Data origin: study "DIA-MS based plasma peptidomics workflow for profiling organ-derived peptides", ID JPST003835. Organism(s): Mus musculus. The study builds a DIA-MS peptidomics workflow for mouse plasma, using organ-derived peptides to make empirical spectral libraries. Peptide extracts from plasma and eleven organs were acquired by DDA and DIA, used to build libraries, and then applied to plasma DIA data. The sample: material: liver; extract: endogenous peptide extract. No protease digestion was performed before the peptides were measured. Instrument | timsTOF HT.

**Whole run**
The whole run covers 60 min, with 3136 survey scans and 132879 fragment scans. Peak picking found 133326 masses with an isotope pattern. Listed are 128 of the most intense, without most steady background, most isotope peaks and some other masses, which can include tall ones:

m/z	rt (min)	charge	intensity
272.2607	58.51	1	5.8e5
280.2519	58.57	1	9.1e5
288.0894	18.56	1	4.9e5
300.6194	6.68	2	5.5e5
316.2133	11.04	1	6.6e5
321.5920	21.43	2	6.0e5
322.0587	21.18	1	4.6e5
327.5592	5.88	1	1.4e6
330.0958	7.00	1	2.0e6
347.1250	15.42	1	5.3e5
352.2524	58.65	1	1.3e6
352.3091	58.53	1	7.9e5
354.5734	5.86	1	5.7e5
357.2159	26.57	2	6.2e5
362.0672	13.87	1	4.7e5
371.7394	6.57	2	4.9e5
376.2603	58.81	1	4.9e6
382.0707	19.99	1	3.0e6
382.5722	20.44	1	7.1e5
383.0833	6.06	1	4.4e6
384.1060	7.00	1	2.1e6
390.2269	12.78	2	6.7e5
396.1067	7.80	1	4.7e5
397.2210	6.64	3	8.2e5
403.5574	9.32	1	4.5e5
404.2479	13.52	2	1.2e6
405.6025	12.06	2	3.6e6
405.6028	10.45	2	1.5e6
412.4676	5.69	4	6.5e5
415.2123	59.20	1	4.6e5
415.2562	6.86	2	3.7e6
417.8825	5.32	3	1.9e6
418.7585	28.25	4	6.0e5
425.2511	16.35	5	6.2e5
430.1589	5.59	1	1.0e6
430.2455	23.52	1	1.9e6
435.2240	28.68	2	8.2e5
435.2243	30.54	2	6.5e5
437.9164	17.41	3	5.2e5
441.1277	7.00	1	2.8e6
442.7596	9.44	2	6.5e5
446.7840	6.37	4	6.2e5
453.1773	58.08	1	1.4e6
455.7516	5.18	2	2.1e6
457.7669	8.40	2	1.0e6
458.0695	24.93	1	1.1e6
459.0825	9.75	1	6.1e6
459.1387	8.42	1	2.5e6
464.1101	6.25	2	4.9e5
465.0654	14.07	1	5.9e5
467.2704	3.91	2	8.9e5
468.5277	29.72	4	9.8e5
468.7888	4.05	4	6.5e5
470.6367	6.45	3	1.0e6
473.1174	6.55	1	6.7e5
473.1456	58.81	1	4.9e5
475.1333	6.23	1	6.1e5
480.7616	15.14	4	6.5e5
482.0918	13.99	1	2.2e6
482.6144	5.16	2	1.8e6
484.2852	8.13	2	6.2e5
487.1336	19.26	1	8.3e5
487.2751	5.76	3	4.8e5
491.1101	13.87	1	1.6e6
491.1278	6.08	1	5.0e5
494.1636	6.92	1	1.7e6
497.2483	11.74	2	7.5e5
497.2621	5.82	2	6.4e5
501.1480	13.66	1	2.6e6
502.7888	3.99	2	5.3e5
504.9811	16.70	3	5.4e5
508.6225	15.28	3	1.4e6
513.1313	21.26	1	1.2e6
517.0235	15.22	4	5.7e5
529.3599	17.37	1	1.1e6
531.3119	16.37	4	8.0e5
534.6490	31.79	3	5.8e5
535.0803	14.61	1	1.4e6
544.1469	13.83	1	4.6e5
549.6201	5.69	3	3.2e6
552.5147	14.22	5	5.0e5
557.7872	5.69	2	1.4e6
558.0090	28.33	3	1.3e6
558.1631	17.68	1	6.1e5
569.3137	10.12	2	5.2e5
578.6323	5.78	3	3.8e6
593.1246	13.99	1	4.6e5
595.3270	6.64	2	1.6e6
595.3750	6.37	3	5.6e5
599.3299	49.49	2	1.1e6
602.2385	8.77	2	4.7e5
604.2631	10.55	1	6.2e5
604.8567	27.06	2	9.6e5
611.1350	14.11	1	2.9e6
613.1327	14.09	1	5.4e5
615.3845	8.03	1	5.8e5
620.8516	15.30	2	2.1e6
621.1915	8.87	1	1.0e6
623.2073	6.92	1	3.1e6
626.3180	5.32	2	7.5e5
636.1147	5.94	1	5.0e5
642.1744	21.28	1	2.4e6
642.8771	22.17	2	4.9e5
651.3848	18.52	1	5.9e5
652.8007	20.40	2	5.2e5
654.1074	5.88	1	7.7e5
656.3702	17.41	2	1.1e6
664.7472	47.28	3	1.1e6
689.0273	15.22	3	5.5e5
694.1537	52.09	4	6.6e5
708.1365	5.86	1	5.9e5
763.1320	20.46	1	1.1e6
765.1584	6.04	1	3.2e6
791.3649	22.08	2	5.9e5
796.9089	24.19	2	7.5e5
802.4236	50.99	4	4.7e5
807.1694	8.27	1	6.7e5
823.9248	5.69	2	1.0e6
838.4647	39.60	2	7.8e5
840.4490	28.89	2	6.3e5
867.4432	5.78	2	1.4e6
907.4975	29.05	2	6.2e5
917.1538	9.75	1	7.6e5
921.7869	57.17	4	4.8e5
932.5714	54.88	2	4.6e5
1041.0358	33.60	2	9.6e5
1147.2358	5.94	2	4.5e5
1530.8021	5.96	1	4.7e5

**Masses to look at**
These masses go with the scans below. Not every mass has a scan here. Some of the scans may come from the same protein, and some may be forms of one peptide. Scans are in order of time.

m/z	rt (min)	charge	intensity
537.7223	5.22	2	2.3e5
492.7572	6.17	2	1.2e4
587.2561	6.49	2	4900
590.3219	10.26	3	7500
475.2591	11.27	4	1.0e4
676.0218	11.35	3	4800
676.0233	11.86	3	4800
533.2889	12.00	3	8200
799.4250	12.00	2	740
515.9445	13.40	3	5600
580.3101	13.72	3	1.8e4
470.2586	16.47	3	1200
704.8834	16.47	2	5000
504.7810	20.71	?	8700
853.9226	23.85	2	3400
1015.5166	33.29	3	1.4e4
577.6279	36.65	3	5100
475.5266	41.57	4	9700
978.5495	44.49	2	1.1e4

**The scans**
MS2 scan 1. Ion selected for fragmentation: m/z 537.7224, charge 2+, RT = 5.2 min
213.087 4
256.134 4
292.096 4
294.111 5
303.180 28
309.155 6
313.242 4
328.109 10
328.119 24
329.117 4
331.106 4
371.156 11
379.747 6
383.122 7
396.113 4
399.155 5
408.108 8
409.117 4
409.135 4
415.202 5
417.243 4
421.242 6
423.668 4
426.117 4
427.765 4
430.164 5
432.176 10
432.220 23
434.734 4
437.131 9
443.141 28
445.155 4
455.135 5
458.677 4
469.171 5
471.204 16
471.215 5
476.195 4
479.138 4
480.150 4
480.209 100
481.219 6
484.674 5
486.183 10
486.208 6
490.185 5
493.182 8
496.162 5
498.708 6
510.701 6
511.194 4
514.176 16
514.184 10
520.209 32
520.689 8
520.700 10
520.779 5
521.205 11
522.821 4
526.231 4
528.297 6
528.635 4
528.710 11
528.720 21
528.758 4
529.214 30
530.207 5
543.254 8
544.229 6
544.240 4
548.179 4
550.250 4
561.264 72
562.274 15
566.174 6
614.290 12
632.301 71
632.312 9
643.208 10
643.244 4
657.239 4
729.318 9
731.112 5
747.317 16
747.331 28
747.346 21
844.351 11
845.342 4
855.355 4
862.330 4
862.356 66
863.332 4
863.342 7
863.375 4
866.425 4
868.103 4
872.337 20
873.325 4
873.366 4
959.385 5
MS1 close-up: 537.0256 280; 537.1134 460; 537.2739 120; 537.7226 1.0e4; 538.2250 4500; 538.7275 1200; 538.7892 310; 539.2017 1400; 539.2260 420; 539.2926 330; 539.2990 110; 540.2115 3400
What it could be:
1) DPDDAEEQR | confident, 99%
Ions assigned: 213.087 b2; 303.180 y2; 328.119 b3; 399.155 int PDDA; 432.220 y3; 443.141 b4; 445.155 int DAEE; 471.204 y8-18^2; 480.209 y8^2; 486.183 a5; 496.162 b5-18; 514.176 b5; 528.720 p-18^2; 529.214 p-17^2; 543.254 y4-18; 544.240 y4-17; 561.264 y4; 614.290 y5-18; 632.301 y5; 657.239 int PDDAEE; 729.318 y6-18; 747.331 y6; 844.351 y7-18; 845.342 y7-17; 862.356 y7

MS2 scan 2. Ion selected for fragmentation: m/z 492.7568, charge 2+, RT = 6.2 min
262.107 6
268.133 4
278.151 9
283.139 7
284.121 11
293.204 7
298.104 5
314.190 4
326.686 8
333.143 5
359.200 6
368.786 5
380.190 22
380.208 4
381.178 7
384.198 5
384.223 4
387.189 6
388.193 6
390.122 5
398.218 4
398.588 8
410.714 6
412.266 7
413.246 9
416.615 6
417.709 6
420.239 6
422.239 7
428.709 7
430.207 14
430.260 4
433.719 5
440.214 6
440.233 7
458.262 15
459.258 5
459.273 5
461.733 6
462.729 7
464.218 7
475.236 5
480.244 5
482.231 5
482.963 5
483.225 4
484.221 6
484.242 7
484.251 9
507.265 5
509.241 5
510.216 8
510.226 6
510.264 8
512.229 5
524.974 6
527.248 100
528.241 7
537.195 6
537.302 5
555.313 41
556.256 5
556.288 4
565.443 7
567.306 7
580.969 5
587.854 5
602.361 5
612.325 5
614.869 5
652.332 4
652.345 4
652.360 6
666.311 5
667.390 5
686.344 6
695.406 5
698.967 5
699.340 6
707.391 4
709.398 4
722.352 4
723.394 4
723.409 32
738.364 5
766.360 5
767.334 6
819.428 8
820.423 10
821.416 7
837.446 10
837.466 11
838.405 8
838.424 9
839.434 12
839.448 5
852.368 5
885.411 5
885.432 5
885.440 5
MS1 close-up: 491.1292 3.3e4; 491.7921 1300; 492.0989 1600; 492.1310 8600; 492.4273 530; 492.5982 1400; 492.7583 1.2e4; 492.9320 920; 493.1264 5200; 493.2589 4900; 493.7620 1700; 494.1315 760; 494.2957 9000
What it could be:
1) VKETPPANE | confident, 98%
Ions assigned: 262.107 y2; 283.139 int PAN; 326.686 b6^2; 333.143 y3; 410.714 b8-17^2; 458.262 b4; 484.242 p-17^2; 509.241 y5-18; 510.216 y5-17; 527.248 y5; 537.302 b5-18; 555.313 b5; 652.360 b6; 695.406 a7; 723.409 b7; 819.428 b8-18; 820.423 b8-17; 837.446 b8; 885.432 y8

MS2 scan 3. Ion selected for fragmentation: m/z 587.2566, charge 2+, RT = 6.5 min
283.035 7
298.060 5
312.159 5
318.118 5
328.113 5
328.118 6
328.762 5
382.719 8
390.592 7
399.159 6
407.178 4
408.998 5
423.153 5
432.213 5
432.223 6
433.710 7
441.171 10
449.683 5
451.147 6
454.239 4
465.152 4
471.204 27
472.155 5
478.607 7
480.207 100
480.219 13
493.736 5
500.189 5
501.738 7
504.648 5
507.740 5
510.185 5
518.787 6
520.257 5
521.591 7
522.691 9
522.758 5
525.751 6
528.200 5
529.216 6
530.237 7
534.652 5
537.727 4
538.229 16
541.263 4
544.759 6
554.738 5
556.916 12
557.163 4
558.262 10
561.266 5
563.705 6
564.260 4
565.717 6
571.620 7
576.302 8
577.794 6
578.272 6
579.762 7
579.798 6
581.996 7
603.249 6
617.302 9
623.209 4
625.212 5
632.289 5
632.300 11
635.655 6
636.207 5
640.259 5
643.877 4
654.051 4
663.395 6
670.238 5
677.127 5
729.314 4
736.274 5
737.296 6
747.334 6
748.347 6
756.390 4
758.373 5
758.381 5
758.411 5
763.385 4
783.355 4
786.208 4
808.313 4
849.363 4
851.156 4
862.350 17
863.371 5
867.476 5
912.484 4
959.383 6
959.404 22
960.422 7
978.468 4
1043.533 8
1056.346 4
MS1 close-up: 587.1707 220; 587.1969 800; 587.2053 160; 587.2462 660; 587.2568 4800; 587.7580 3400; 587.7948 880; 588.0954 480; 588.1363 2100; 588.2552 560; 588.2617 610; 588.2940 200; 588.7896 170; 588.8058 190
Compared with scan 1, the neutral mass is about 99.07 Da heavier. The peaks in common include that scan's y3, y4, y5, y6, y7 and y8^2. Moved by the same mass: that scan's b2 to 312.159 (b3 here).
What it could be:
1) VDPDDAEEQR | confident, 99%
Ions assigned: 312.159 b3; 328.118 int DPD; 432.223 y3; 471.204 y8-18^2; 480.207 y8^2; 528.200 int PDDAE; 529.216 y9-17^2; 537.727 y9^2; 561.266 y4; 632.300 y5; 729.314 y6-18; 747.334 y6; 862.350 y7; 959.404 y8

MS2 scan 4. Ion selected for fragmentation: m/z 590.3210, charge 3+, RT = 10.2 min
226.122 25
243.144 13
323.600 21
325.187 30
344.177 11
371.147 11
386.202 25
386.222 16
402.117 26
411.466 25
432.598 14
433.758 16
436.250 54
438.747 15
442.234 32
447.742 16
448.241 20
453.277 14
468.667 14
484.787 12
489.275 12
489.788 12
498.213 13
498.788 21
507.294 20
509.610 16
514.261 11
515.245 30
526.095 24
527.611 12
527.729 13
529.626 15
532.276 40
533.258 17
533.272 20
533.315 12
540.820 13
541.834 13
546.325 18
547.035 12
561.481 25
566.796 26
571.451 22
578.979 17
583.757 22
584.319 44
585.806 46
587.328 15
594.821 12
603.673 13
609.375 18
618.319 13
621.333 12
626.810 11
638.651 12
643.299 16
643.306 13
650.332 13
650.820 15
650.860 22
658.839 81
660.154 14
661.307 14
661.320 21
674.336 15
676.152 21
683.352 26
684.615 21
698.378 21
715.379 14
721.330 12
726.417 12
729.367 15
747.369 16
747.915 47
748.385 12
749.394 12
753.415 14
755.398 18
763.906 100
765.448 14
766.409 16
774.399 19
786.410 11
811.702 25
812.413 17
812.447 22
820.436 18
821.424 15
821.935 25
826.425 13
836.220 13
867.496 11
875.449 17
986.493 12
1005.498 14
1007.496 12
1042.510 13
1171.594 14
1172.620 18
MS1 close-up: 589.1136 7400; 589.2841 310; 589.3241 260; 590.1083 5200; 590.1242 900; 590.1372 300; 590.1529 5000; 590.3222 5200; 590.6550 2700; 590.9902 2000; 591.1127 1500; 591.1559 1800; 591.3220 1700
What it could be:
1) KNPLPSKETIEQEKQ | confident, 98%
Ions assigned: 226.122 b2-17; 243.144 b2; 325.187 int NPL; 386.202 y3-18; 436.250 b4-17; 438.747 b8-18^2; 453.277 b4; 489.275 b9-18^2; 509.610 y13^3; 514.261 y4-18; 515.245 y4-17; 532.276 y4; 533.315 b5-17; 566.796 y9^2; 584.319 p-18^3; 643.306 y5-18; 650.332 y11-17^2; 658.839 y11^2; 661.320 y5; 715.379 y12^2; 755.398 y13-17^2; 763.906 y13^2; 774.399 y6; 812.413 y14-17^2; 875.449 y7; 986.493 y8-18

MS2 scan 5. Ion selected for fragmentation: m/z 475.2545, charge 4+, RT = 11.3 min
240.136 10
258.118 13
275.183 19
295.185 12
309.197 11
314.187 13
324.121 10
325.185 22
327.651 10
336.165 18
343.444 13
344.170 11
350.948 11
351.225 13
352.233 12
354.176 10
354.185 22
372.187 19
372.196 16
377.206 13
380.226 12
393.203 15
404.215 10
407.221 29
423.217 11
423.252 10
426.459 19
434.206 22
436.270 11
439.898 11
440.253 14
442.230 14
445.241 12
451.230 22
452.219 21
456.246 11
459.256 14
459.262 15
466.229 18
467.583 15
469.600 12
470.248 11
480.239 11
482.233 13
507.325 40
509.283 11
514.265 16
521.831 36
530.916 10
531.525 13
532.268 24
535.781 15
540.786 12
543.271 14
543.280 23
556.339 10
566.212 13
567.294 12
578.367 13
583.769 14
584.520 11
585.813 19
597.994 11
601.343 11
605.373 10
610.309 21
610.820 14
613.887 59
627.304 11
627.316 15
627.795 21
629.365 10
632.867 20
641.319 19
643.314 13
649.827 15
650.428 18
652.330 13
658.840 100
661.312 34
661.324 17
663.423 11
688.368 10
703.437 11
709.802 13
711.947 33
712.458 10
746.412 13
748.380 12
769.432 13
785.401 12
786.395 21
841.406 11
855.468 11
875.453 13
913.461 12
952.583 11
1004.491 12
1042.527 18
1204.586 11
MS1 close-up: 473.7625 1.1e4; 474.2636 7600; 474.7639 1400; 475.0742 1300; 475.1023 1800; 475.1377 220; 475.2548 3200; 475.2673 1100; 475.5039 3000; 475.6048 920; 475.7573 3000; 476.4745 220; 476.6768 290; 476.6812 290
Against scan 4, the neutral mass is about 129.05 Da heavier. Shared peaks include scan 4's y4, y5, y7 and y11^2. Moved by the same mass: that scan's b2 to 372.187 (b3 here).
What it could be:
1) EKNPLPSKETIEQEKQ | confident, 99%
Ions assigned: 240.136 b2-18; 325.185 int NPL; 354.176 b3-18; 372.187 b3; 404.215 y3; 442.230 int PSKE; 451.230 b4-18; 452.219 b4-17; 456.246 b12^3; 514.265 y4-18; 532.268 y4; 543.280 int PSKET; 610.309 y10^2; 610.820 b11-17^2; 643.314 y5-18; 649.827 y11-18^2; 658.840 y11^2; 661.312 y5; 875.453 y7; 1004.491 y8

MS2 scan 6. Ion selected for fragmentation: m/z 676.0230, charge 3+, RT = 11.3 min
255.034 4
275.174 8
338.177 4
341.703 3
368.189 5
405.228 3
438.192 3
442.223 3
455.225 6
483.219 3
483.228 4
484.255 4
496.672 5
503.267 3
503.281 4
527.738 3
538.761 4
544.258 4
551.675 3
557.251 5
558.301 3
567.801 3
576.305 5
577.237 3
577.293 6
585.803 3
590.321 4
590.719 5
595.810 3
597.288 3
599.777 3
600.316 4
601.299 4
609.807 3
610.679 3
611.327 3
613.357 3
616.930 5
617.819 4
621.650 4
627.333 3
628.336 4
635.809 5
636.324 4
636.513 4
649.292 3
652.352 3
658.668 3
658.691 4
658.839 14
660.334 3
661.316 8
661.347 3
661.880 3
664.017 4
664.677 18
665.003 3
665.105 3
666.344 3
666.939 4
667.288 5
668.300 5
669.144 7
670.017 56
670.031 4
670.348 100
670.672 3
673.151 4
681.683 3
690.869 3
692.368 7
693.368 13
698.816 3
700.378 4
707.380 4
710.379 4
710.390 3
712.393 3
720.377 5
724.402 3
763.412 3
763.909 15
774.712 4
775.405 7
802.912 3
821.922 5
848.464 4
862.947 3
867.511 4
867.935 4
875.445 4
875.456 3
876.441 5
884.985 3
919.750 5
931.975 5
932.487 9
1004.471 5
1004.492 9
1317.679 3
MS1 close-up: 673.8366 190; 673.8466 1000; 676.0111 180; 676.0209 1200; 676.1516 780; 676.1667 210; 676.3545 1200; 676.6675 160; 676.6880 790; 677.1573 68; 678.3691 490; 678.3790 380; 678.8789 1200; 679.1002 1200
Against scan 5, the neutral mass is about 128.06 Da heavier. Recurring here: that scan's y5, y7, y8 and y11^2.
What it could be:
1) QEKNPLPSKETIEQEKQ | confident, 99%
Ions assigned: 275.174 y2; 368.189 b3-18; 483.219 b4-17; 503.267 b9-17^2; 567.801 b10-17^2; 576.305 b10^2; 590.321 y15^3; 597.288 b5; 601.299 y10-18^2; 617.819 b11-18^2; 658.839 y11^2; 661.316 y5; 670.017 p-18^3; 670.348 p-17^3; 692.368 b6-18; 693.368 b6-17; 710.379 b6; 763.909 y13^2; 802.912 b14-18^2; 867.935 b15-17^2; 875.445 y7; 876.441 b15^2; 884.985 y15^2; 931.975 b16-17^2; 1004.492 y8

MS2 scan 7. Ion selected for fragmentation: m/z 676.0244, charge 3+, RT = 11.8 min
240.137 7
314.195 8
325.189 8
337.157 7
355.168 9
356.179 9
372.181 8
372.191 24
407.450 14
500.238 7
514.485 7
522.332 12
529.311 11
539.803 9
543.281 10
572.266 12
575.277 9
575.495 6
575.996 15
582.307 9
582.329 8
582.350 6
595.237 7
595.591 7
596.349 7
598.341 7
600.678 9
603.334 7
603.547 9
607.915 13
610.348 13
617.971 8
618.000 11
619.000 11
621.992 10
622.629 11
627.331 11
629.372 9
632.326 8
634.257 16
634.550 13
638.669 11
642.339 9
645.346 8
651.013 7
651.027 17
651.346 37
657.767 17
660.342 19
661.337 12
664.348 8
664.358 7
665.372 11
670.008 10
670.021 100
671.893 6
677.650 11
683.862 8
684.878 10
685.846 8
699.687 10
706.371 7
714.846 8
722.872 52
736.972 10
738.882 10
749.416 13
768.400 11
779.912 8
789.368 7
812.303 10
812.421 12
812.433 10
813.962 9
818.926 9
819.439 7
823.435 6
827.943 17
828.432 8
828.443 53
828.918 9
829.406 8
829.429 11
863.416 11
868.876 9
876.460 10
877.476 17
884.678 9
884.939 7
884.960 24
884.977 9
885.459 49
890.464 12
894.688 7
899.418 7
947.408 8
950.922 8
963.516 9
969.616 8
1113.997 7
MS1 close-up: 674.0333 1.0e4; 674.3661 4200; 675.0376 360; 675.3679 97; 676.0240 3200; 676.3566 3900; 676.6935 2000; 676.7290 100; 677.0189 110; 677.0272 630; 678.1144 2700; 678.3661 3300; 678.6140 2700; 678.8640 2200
Compared with scan 5, the neutral mass is about 128.06 Da heavier. The peaks in common include scan 5's b3. Moved by the same mass, divided by the ion's charge: that scan's y4 to 660.342 (y6 here), y5 to 789.368 (y7 here), y11^2 to 722.872 (y13^2 here).
What it could be:
1) EKNPLPSKETIEQEKQAG | probable, 90%
Ions assigned: 240.137 b2-18; 325.189 int NPL; 355.168 b3-17; 372.191 b3; 500.238 int IEQE; 543.281 int PSKET; 582.329 b5; 610.348 b11-18^2; 660.342 y6; 670.021 p-18^3; 683.862 b12^2; 722.872 y13^2; 738.882 b13-18^2; 789.368 y7; 812.421 b14^2; 818.926 y15-18^2; 819.439 y15-17^2; 827.943 y15^2; 876.460 b15^2; 877.476 b8-17; 884.960 y16^2; 885.459 y16^2 13C

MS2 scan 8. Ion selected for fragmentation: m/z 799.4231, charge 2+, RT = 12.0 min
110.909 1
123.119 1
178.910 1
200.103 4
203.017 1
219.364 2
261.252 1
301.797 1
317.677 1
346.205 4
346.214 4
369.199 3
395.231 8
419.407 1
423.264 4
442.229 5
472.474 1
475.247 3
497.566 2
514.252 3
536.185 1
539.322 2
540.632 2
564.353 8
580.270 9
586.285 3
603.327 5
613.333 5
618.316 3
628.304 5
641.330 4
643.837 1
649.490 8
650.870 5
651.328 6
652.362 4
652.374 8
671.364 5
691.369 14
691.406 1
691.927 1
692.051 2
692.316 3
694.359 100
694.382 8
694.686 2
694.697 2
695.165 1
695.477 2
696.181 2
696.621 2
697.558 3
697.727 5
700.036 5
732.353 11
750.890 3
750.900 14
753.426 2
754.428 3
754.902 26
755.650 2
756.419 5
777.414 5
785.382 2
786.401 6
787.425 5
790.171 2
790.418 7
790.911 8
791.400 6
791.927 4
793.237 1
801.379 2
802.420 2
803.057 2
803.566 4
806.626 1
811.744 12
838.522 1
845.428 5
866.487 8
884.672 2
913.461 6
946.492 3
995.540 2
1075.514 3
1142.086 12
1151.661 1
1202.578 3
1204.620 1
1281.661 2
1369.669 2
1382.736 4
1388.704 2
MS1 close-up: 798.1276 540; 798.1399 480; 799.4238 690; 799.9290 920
What it could be:
1) PLPSKETIEQEKQA | confident, 99%
Ions assigned: 200.103 y2-18; 346.205 y3; 395.231 b4; 442.229 int PSKE; 475.247 y4; 586.285 y5-17; 618.316 b11-17^2; 652.362 b6; 694.359 y12^2; 732.353 y6; 750.900 y13^2; 753.426 b7; 754.902 b13^2; 790.418 p-18^2; 790.911 p-17^2; 845.428 y7; 866.487 b8; 946.492 y8; 995.540 b9; 1075.514 y9; 1369.669 y12-18

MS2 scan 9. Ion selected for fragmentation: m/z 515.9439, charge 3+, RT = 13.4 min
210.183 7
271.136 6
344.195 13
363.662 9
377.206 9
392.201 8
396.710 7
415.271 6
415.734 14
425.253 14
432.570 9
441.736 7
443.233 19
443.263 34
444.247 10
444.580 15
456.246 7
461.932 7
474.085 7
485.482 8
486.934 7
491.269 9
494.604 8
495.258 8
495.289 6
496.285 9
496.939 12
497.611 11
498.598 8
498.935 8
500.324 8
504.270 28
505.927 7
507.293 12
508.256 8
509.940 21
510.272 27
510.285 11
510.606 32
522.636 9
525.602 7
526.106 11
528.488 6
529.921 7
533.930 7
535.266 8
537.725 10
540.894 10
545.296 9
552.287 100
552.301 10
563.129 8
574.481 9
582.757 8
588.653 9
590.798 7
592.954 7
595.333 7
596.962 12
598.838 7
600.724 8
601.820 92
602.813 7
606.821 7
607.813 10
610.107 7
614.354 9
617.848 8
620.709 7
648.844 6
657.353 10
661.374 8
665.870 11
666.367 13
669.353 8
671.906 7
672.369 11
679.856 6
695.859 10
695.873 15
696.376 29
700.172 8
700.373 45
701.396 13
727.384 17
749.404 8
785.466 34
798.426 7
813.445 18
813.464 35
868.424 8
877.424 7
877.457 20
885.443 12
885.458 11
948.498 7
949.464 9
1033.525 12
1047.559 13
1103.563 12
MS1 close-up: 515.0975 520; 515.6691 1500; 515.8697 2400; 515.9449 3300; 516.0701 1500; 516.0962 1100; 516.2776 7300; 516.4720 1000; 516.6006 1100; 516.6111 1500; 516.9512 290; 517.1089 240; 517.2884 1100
What it could be:
1) GSAKVAFSAIRSTNH | confident, 99%
Ions assigned: 344.195 b4; 415.271 a5; 425.253 b5-18; 443.233 y8^2; 443.263 b5; 444.247 y12^3; 444.580 y12^3 13C; 496.285 b6-18; 496.939 y14^3; 508.256 y9-17^2; 509.940 p-18^3; 510.272 p-17^3; 510.606 p-17^3 13C; 552.287 y10^2; 601.820 y11^2; 657.353 y12-17^2; 661.374 b7; 665.870 y12^2; 666.367 y12^2 13C; 695.873 b14^2; 701.396 y13^2; 727.384 y6; 798.426 y7; 868.424 y8-17; 885.458 y8; 1103.563 y10

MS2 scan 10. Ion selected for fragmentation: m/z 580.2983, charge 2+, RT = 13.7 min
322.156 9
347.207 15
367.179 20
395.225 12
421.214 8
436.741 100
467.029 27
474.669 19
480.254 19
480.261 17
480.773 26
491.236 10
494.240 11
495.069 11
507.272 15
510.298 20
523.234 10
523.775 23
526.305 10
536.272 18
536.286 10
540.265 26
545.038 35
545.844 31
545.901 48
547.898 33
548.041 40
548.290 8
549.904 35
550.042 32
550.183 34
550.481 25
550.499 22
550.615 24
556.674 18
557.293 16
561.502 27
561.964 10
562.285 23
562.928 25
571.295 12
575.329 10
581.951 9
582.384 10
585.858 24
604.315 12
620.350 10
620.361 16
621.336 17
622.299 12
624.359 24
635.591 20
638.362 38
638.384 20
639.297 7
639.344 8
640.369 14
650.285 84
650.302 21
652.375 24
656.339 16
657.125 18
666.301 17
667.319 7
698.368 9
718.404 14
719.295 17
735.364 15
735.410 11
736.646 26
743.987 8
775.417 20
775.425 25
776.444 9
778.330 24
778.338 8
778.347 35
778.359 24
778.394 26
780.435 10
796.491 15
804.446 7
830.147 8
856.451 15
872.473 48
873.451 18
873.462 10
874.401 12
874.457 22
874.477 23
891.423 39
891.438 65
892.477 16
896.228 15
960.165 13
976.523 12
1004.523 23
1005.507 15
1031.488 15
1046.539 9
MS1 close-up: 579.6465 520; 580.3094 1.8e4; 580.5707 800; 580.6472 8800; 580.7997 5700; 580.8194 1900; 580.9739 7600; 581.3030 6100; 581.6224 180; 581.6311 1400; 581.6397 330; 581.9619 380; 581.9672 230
What it could be:
1) (ac)-ASSPHQQLLH | confident, 99%
Ions assigned: 436.741 y7^2; 480.254 y8^2; 491.236 int PHQQ; 494.240 b9-17^2; 510.298 y4; 523.775 y9^2; 571.295 p-18^2; 604.315 int PHQQL; 621.336 y5-17; 638.362 y5; 650.285 b6; 775.417 y6; 778.347 b7; 872.473 y7; 874.401 b8-17; 891.438 b8; 976.523 a9; 1004.523 b9; 1046.539 y9

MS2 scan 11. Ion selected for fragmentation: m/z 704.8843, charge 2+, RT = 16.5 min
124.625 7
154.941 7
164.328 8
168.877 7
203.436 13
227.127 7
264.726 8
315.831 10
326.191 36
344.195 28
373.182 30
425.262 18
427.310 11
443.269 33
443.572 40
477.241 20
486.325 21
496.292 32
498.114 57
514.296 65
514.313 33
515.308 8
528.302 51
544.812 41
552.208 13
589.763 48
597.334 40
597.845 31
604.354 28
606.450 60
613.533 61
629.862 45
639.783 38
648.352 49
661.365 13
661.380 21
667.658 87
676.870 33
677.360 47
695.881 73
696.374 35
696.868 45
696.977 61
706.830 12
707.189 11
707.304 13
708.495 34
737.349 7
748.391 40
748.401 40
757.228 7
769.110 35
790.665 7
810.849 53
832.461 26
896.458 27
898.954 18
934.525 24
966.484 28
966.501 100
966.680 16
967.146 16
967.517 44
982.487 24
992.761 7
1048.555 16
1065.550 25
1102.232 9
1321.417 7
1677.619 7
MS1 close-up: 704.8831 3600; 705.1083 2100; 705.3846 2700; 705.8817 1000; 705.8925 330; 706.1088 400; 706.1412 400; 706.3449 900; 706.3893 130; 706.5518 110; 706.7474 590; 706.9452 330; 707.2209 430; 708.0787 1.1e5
Relative to scan 9, this peptide measures about 137.06 Da lighter. Recurring here: that scan's b4, b5 and b7. Shifted by that mass, divided by the ion's charge: that scan's y8 to 748.391 (y7 here), y10 to 966.501 (y9 here), y12^2 to 597.334 (y11^2 here).
What it could be:
1) GSAKVAFSAIRSTN | confident, 99%
Ions assigned: 344.195 b4; 443.269 b5; 477.241 y4; 496.292 b6-18; 514.296 b6; 544.812 b11^2; 597.334 y11^2; 661.365 b7; 695.881 p-18^2; 696.374 p-17^2; 748.391 y7; 748.401 b8; 966.501 y9; 1048.555 y10-17; 1065.550 y10

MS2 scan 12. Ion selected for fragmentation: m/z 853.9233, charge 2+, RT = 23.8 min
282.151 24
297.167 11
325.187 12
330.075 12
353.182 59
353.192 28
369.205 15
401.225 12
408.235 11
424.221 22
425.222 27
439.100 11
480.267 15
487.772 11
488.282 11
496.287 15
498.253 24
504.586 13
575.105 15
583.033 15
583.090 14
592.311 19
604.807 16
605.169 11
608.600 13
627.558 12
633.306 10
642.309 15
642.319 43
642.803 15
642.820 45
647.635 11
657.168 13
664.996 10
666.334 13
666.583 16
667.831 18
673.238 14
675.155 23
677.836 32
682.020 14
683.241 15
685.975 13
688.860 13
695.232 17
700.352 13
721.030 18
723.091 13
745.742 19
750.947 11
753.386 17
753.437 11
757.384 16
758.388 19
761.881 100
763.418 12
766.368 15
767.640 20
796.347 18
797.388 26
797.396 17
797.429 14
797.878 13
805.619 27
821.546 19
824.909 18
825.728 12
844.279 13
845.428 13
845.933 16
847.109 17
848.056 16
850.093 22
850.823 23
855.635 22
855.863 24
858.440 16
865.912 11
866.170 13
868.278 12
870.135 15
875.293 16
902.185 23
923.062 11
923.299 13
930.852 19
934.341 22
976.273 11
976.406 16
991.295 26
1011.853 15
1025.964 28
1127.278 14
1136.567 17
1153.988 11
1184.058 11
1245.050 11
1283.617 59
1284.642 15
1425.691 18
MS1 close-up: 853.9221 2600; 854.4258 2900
What it could be:
1) (ac)-AAPAAPAAGETGPDARLE | confident, 99%
Ions assigned: 325.187 a4; 353.182 b4; 424.221 b5; 488.282 y4; 592.311 b7; 633.306 y13-18^2; 642.319 y13^2; 642.820 y13^2 13C; 677.836 y14^2; 700.352 y6; 757.384 y7; 761.881 y16^2; 797.396 y17^2; 858.440 y8; 1283.617 y13; 1425.691 y15

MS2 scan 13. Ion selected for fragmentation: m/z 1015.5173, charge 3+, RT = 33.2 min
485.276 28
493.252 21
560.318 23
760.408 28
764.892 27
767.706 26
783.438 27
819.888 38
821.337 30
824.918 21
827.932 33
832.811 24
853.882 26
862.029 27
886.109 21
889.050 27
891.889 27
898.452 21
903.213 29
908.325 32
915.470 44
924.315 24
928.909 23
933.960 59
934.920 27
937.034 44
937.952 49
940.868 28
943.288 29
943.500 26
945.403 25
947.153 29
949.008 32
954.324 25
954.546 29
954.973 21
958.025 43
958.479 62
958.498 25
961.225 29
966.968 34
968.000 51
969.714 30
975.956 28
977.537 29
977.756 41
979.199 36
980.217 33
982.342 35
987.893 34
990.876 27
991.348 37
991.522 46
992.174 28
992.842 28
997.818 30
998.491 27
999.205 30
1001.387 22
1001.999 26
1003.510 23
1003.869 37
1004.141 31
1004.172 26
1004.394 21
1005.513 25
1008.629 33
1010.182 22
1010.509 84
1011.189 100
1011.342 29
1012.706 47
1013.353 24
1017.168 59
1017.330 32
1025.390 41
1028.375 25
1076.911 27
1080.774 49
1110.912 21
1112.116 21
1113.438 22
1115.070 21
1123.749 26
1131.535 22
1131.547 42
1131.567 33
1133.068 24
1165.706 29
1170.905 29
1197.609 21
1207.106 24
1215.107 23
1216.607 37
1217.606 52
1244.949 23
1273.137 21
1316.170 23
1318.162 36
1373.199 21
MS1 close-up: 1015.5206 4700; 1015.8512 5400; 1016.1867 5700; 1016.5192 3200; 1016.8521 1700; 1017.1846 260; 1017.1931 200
What it could be: no confident match

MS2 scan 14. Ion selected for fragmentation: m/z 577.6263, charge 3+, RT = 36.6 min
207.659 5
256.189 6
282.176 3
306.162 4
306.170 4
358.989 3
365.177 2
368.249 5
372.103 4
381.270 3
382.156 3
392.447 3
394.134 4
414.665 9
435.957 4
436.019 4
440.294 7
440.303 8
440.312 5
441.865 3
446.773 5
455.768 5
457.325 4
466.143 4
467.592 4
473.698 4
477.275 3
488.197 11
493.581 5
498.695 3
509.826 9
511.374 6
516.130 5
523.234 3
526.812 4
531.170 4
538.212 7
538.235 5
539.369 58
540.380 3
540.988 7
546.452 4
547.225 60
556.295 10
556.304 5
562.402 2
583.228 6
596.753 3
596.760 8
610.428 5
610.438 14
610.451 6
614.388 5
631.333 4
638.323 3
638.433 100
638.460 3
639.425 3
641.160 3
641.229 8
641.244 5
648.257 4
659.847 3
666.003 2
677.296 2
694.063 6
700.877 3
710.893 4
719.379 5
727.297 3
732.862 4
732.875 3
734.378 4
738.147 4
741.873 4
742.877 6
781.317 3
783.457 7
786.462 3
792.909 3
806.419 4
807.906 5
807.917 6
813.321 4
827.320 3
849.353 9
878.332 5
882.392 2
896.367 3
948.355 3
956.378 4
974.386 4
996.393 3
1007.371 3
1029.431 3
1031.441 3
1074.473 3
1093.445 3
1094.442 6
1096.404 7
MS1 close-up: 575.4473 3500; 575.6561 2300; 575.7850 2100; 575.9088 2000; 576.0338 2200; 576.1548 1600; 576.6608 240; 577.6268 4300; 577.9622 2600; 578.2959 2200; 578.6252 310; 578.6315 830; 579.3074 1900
What it could be:
1) GRLLVVPM(ox)DGSHWFT | confident, 99%
Ions assigned: 368.249 b7^2; 440.294 b4; 498.695 y8^2; 511.374 a5; 538.212 y9-18^2; 539.369 b5; 547.225 y9^2; 556.295 p-64^3; 596.760 y10^2; 610.438 a6; 631.333 b12-17^2; 638.433 b6; 677.296 y5; 732.875 b13^2; 806.419 b14^2; 849.353 y7; 996.393 y8; 1093.445 y9

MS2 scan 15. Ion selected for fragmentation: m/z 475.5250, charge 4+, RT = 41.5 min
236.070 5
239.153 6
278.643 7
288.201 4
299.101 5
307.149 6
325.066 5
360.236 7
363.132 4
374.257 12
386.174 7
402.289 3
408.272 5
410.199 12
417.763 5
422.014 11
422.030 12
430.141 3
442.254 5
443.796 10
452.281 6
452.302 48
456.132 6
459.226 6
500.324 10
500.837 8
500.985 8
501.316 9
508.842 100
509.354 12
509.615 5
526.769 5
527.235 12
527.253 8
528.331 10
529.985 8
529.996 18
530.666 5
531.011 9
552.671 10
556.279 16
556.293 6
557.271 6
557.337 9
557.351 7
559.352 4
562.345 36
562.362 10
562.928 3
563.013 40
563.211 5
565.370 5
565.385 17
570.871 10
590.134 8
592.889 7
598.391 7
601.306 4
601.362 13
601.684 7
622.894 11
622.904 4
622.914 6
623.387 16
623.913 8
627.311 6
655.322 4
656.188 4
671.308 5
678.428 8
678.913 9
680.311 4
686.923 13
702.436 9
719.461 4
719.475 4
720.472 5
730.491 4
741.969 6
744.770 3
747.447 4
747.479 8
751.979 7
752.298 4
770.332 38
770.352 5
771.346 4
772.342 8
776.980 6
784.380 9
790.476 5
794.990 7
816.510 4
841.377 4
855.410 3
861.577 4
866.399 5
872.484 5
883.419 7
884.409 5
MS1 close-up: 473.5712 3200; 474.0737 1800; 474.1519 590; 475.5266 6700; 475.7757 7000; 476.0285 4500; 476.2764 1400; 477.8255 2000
What it could be:
1) (ac)-GDPSKQDILAIFKRLR | confident, 99%
Ions assigned: 288.201 y2; 360.236 y5^2; 408.272 y6-17^2; 422.014 y14^4; 452.302 y7^2; 500.324 y8-17^2; 500.985 y12^3; 501.316 y12^3 13C; 508.842 y8^2; 527.253 b5; 529.996 y13^3; 562.345 y14^3; 565.385 y9^2; 622.894 y10^2; 686.923 y11^2; 702.436 y5-17; 719.461 y5; 741.969 y12-18^2; 770.332 b7; 866.399 b8-17; 883.419 b8

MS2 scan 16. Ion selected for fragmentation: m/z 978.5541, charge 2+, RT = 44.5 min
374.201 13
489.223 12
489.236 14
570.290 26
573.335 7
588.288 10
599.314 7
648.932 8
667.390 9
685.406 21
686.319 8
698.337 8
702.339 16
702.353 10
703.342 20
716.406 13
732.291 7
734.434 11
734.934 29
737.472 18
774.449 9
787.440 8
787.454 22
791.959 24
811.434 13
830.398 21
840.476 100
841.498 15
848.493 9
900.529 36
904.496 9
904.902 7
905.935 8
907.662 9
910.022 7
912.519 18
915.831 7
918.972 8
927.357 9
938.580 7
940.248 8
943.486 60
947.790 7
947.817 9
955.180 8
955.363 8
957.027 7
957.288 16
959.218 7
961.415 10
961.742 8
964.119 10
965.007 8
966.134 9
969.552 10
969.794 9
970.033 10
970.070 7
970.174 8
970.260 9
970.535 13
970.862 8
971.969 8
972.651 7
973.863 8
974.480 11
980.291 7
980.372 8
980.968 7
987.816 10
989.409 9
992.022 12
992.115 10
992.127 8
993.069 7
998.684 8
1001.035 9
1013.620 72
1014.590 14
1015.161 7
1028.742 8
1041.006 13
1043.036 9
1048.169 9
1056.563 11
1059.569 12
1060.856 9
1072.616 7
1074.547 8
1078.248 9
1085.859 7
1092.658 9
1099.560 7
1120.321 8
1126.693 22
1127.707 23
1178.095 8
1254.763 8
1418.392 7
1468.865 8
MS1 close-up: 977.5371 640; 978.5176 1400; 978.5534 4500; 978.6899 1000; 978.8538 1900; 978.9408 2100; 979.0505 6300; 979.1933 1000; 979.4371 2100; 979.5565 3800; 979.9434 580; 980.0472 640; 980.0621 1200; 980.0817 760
What it could be:
1) YIPSRVALILQNVDLQN | confident, 99%
Ions assigned: 374.201 b3; 489.236 y4; 570.290 y5-18; 588.288 y5; 702.339 y6; 716.406 b6; 734.434 b13^2; 787.440 b7; 791.959 b14^2; 830.398 y7; 840.476 y15^2; 848.493 b15^2; 900.529 b8; 912.519 b16^2; 943.486 y8; 969.552 p-18^2; 970.033 p-17^2; 1013.620 b9; 1056.563 y9; 1126.693 b10; 1254.763 b11

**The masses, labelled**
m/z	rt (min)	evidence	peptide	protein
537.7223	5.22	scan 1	DPDDAEEQR	Ldhd
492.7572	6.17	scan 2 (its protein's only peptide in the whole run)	VKETPPANE	Alas1 (rests on one peptide)
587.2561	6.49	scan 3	VDPDDAEEQR	Ldhd
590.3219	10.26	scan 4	KNPLPSKETIEQEKQ	Tmsb4x
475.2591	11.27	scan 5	EKNPLPSKETIEQEKQ	Tmsb4x
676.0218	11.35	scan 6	QEKNPLPSKETIEQEKQ	Tmsb4x
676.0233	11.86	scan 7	EKNPLPSKETIEQEKQAG	Tmsb4x
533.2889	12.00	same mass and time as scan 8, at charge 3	PLPSKETIEQEKQA	Tmsb4x
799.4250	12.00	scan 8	PLPSKETIEQEKQA	Tmsb4x
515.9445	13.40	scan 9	GSAKVAFSAIRSTNH	Cbln1
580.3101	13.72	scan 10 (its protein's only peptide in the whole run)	(ac)-ASSPHQQLLH	Adcy9 (rests on one peptide)
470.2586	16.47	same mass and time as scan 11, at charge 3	GSAKVAFSAIRSTN	Cbln1
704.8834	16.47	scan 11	GSAKVAFSAIRSTN	Cbln1
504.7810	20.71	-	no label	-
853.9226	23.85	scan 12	(ac)-AAPAAPAAGETGPDARLE	Gbe1
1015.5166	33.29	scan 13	no label	-
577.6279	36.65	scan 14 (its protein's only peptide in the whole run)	GRLLVVPM(ox)DGSHWFT	Ugt1a7 (or a close relative) (rests on one peptide)
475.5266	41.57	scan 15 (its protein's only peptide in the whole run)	(ac)-GDPSKQDILAIFKRLR	Arfgap3 (rests on one peptide)
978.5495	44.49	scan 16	YIPSRVALILQNVDLQN	Gbe1

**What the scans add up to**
- Scans 1 and 3: 2 peptides of Probable D-lactate dehydrogenase, mitochondrial (Ldhd, Q7TNG8). These scans cover residues 410-419 of its 484 residues.
- Scans 4, 5, 6, 7 and 8: 5 peptides of Thymosin beta-4 (Tmsb4x, P20065). These scans cover residues 30-48 of its 50 residues.
- Scans 9 and 11: 2 peptides of Cerebellin-1 (Cbln1, Q9R171). These scans cover residues 58-72 of its 193 residues.
- Scans 12 and 16: 2 peptides of 1,4-alpha-glucan-branching enzyme (Gbe1, Q9D6Y9). These scans cover residues 2-19 and 686-702 of its 702 residues.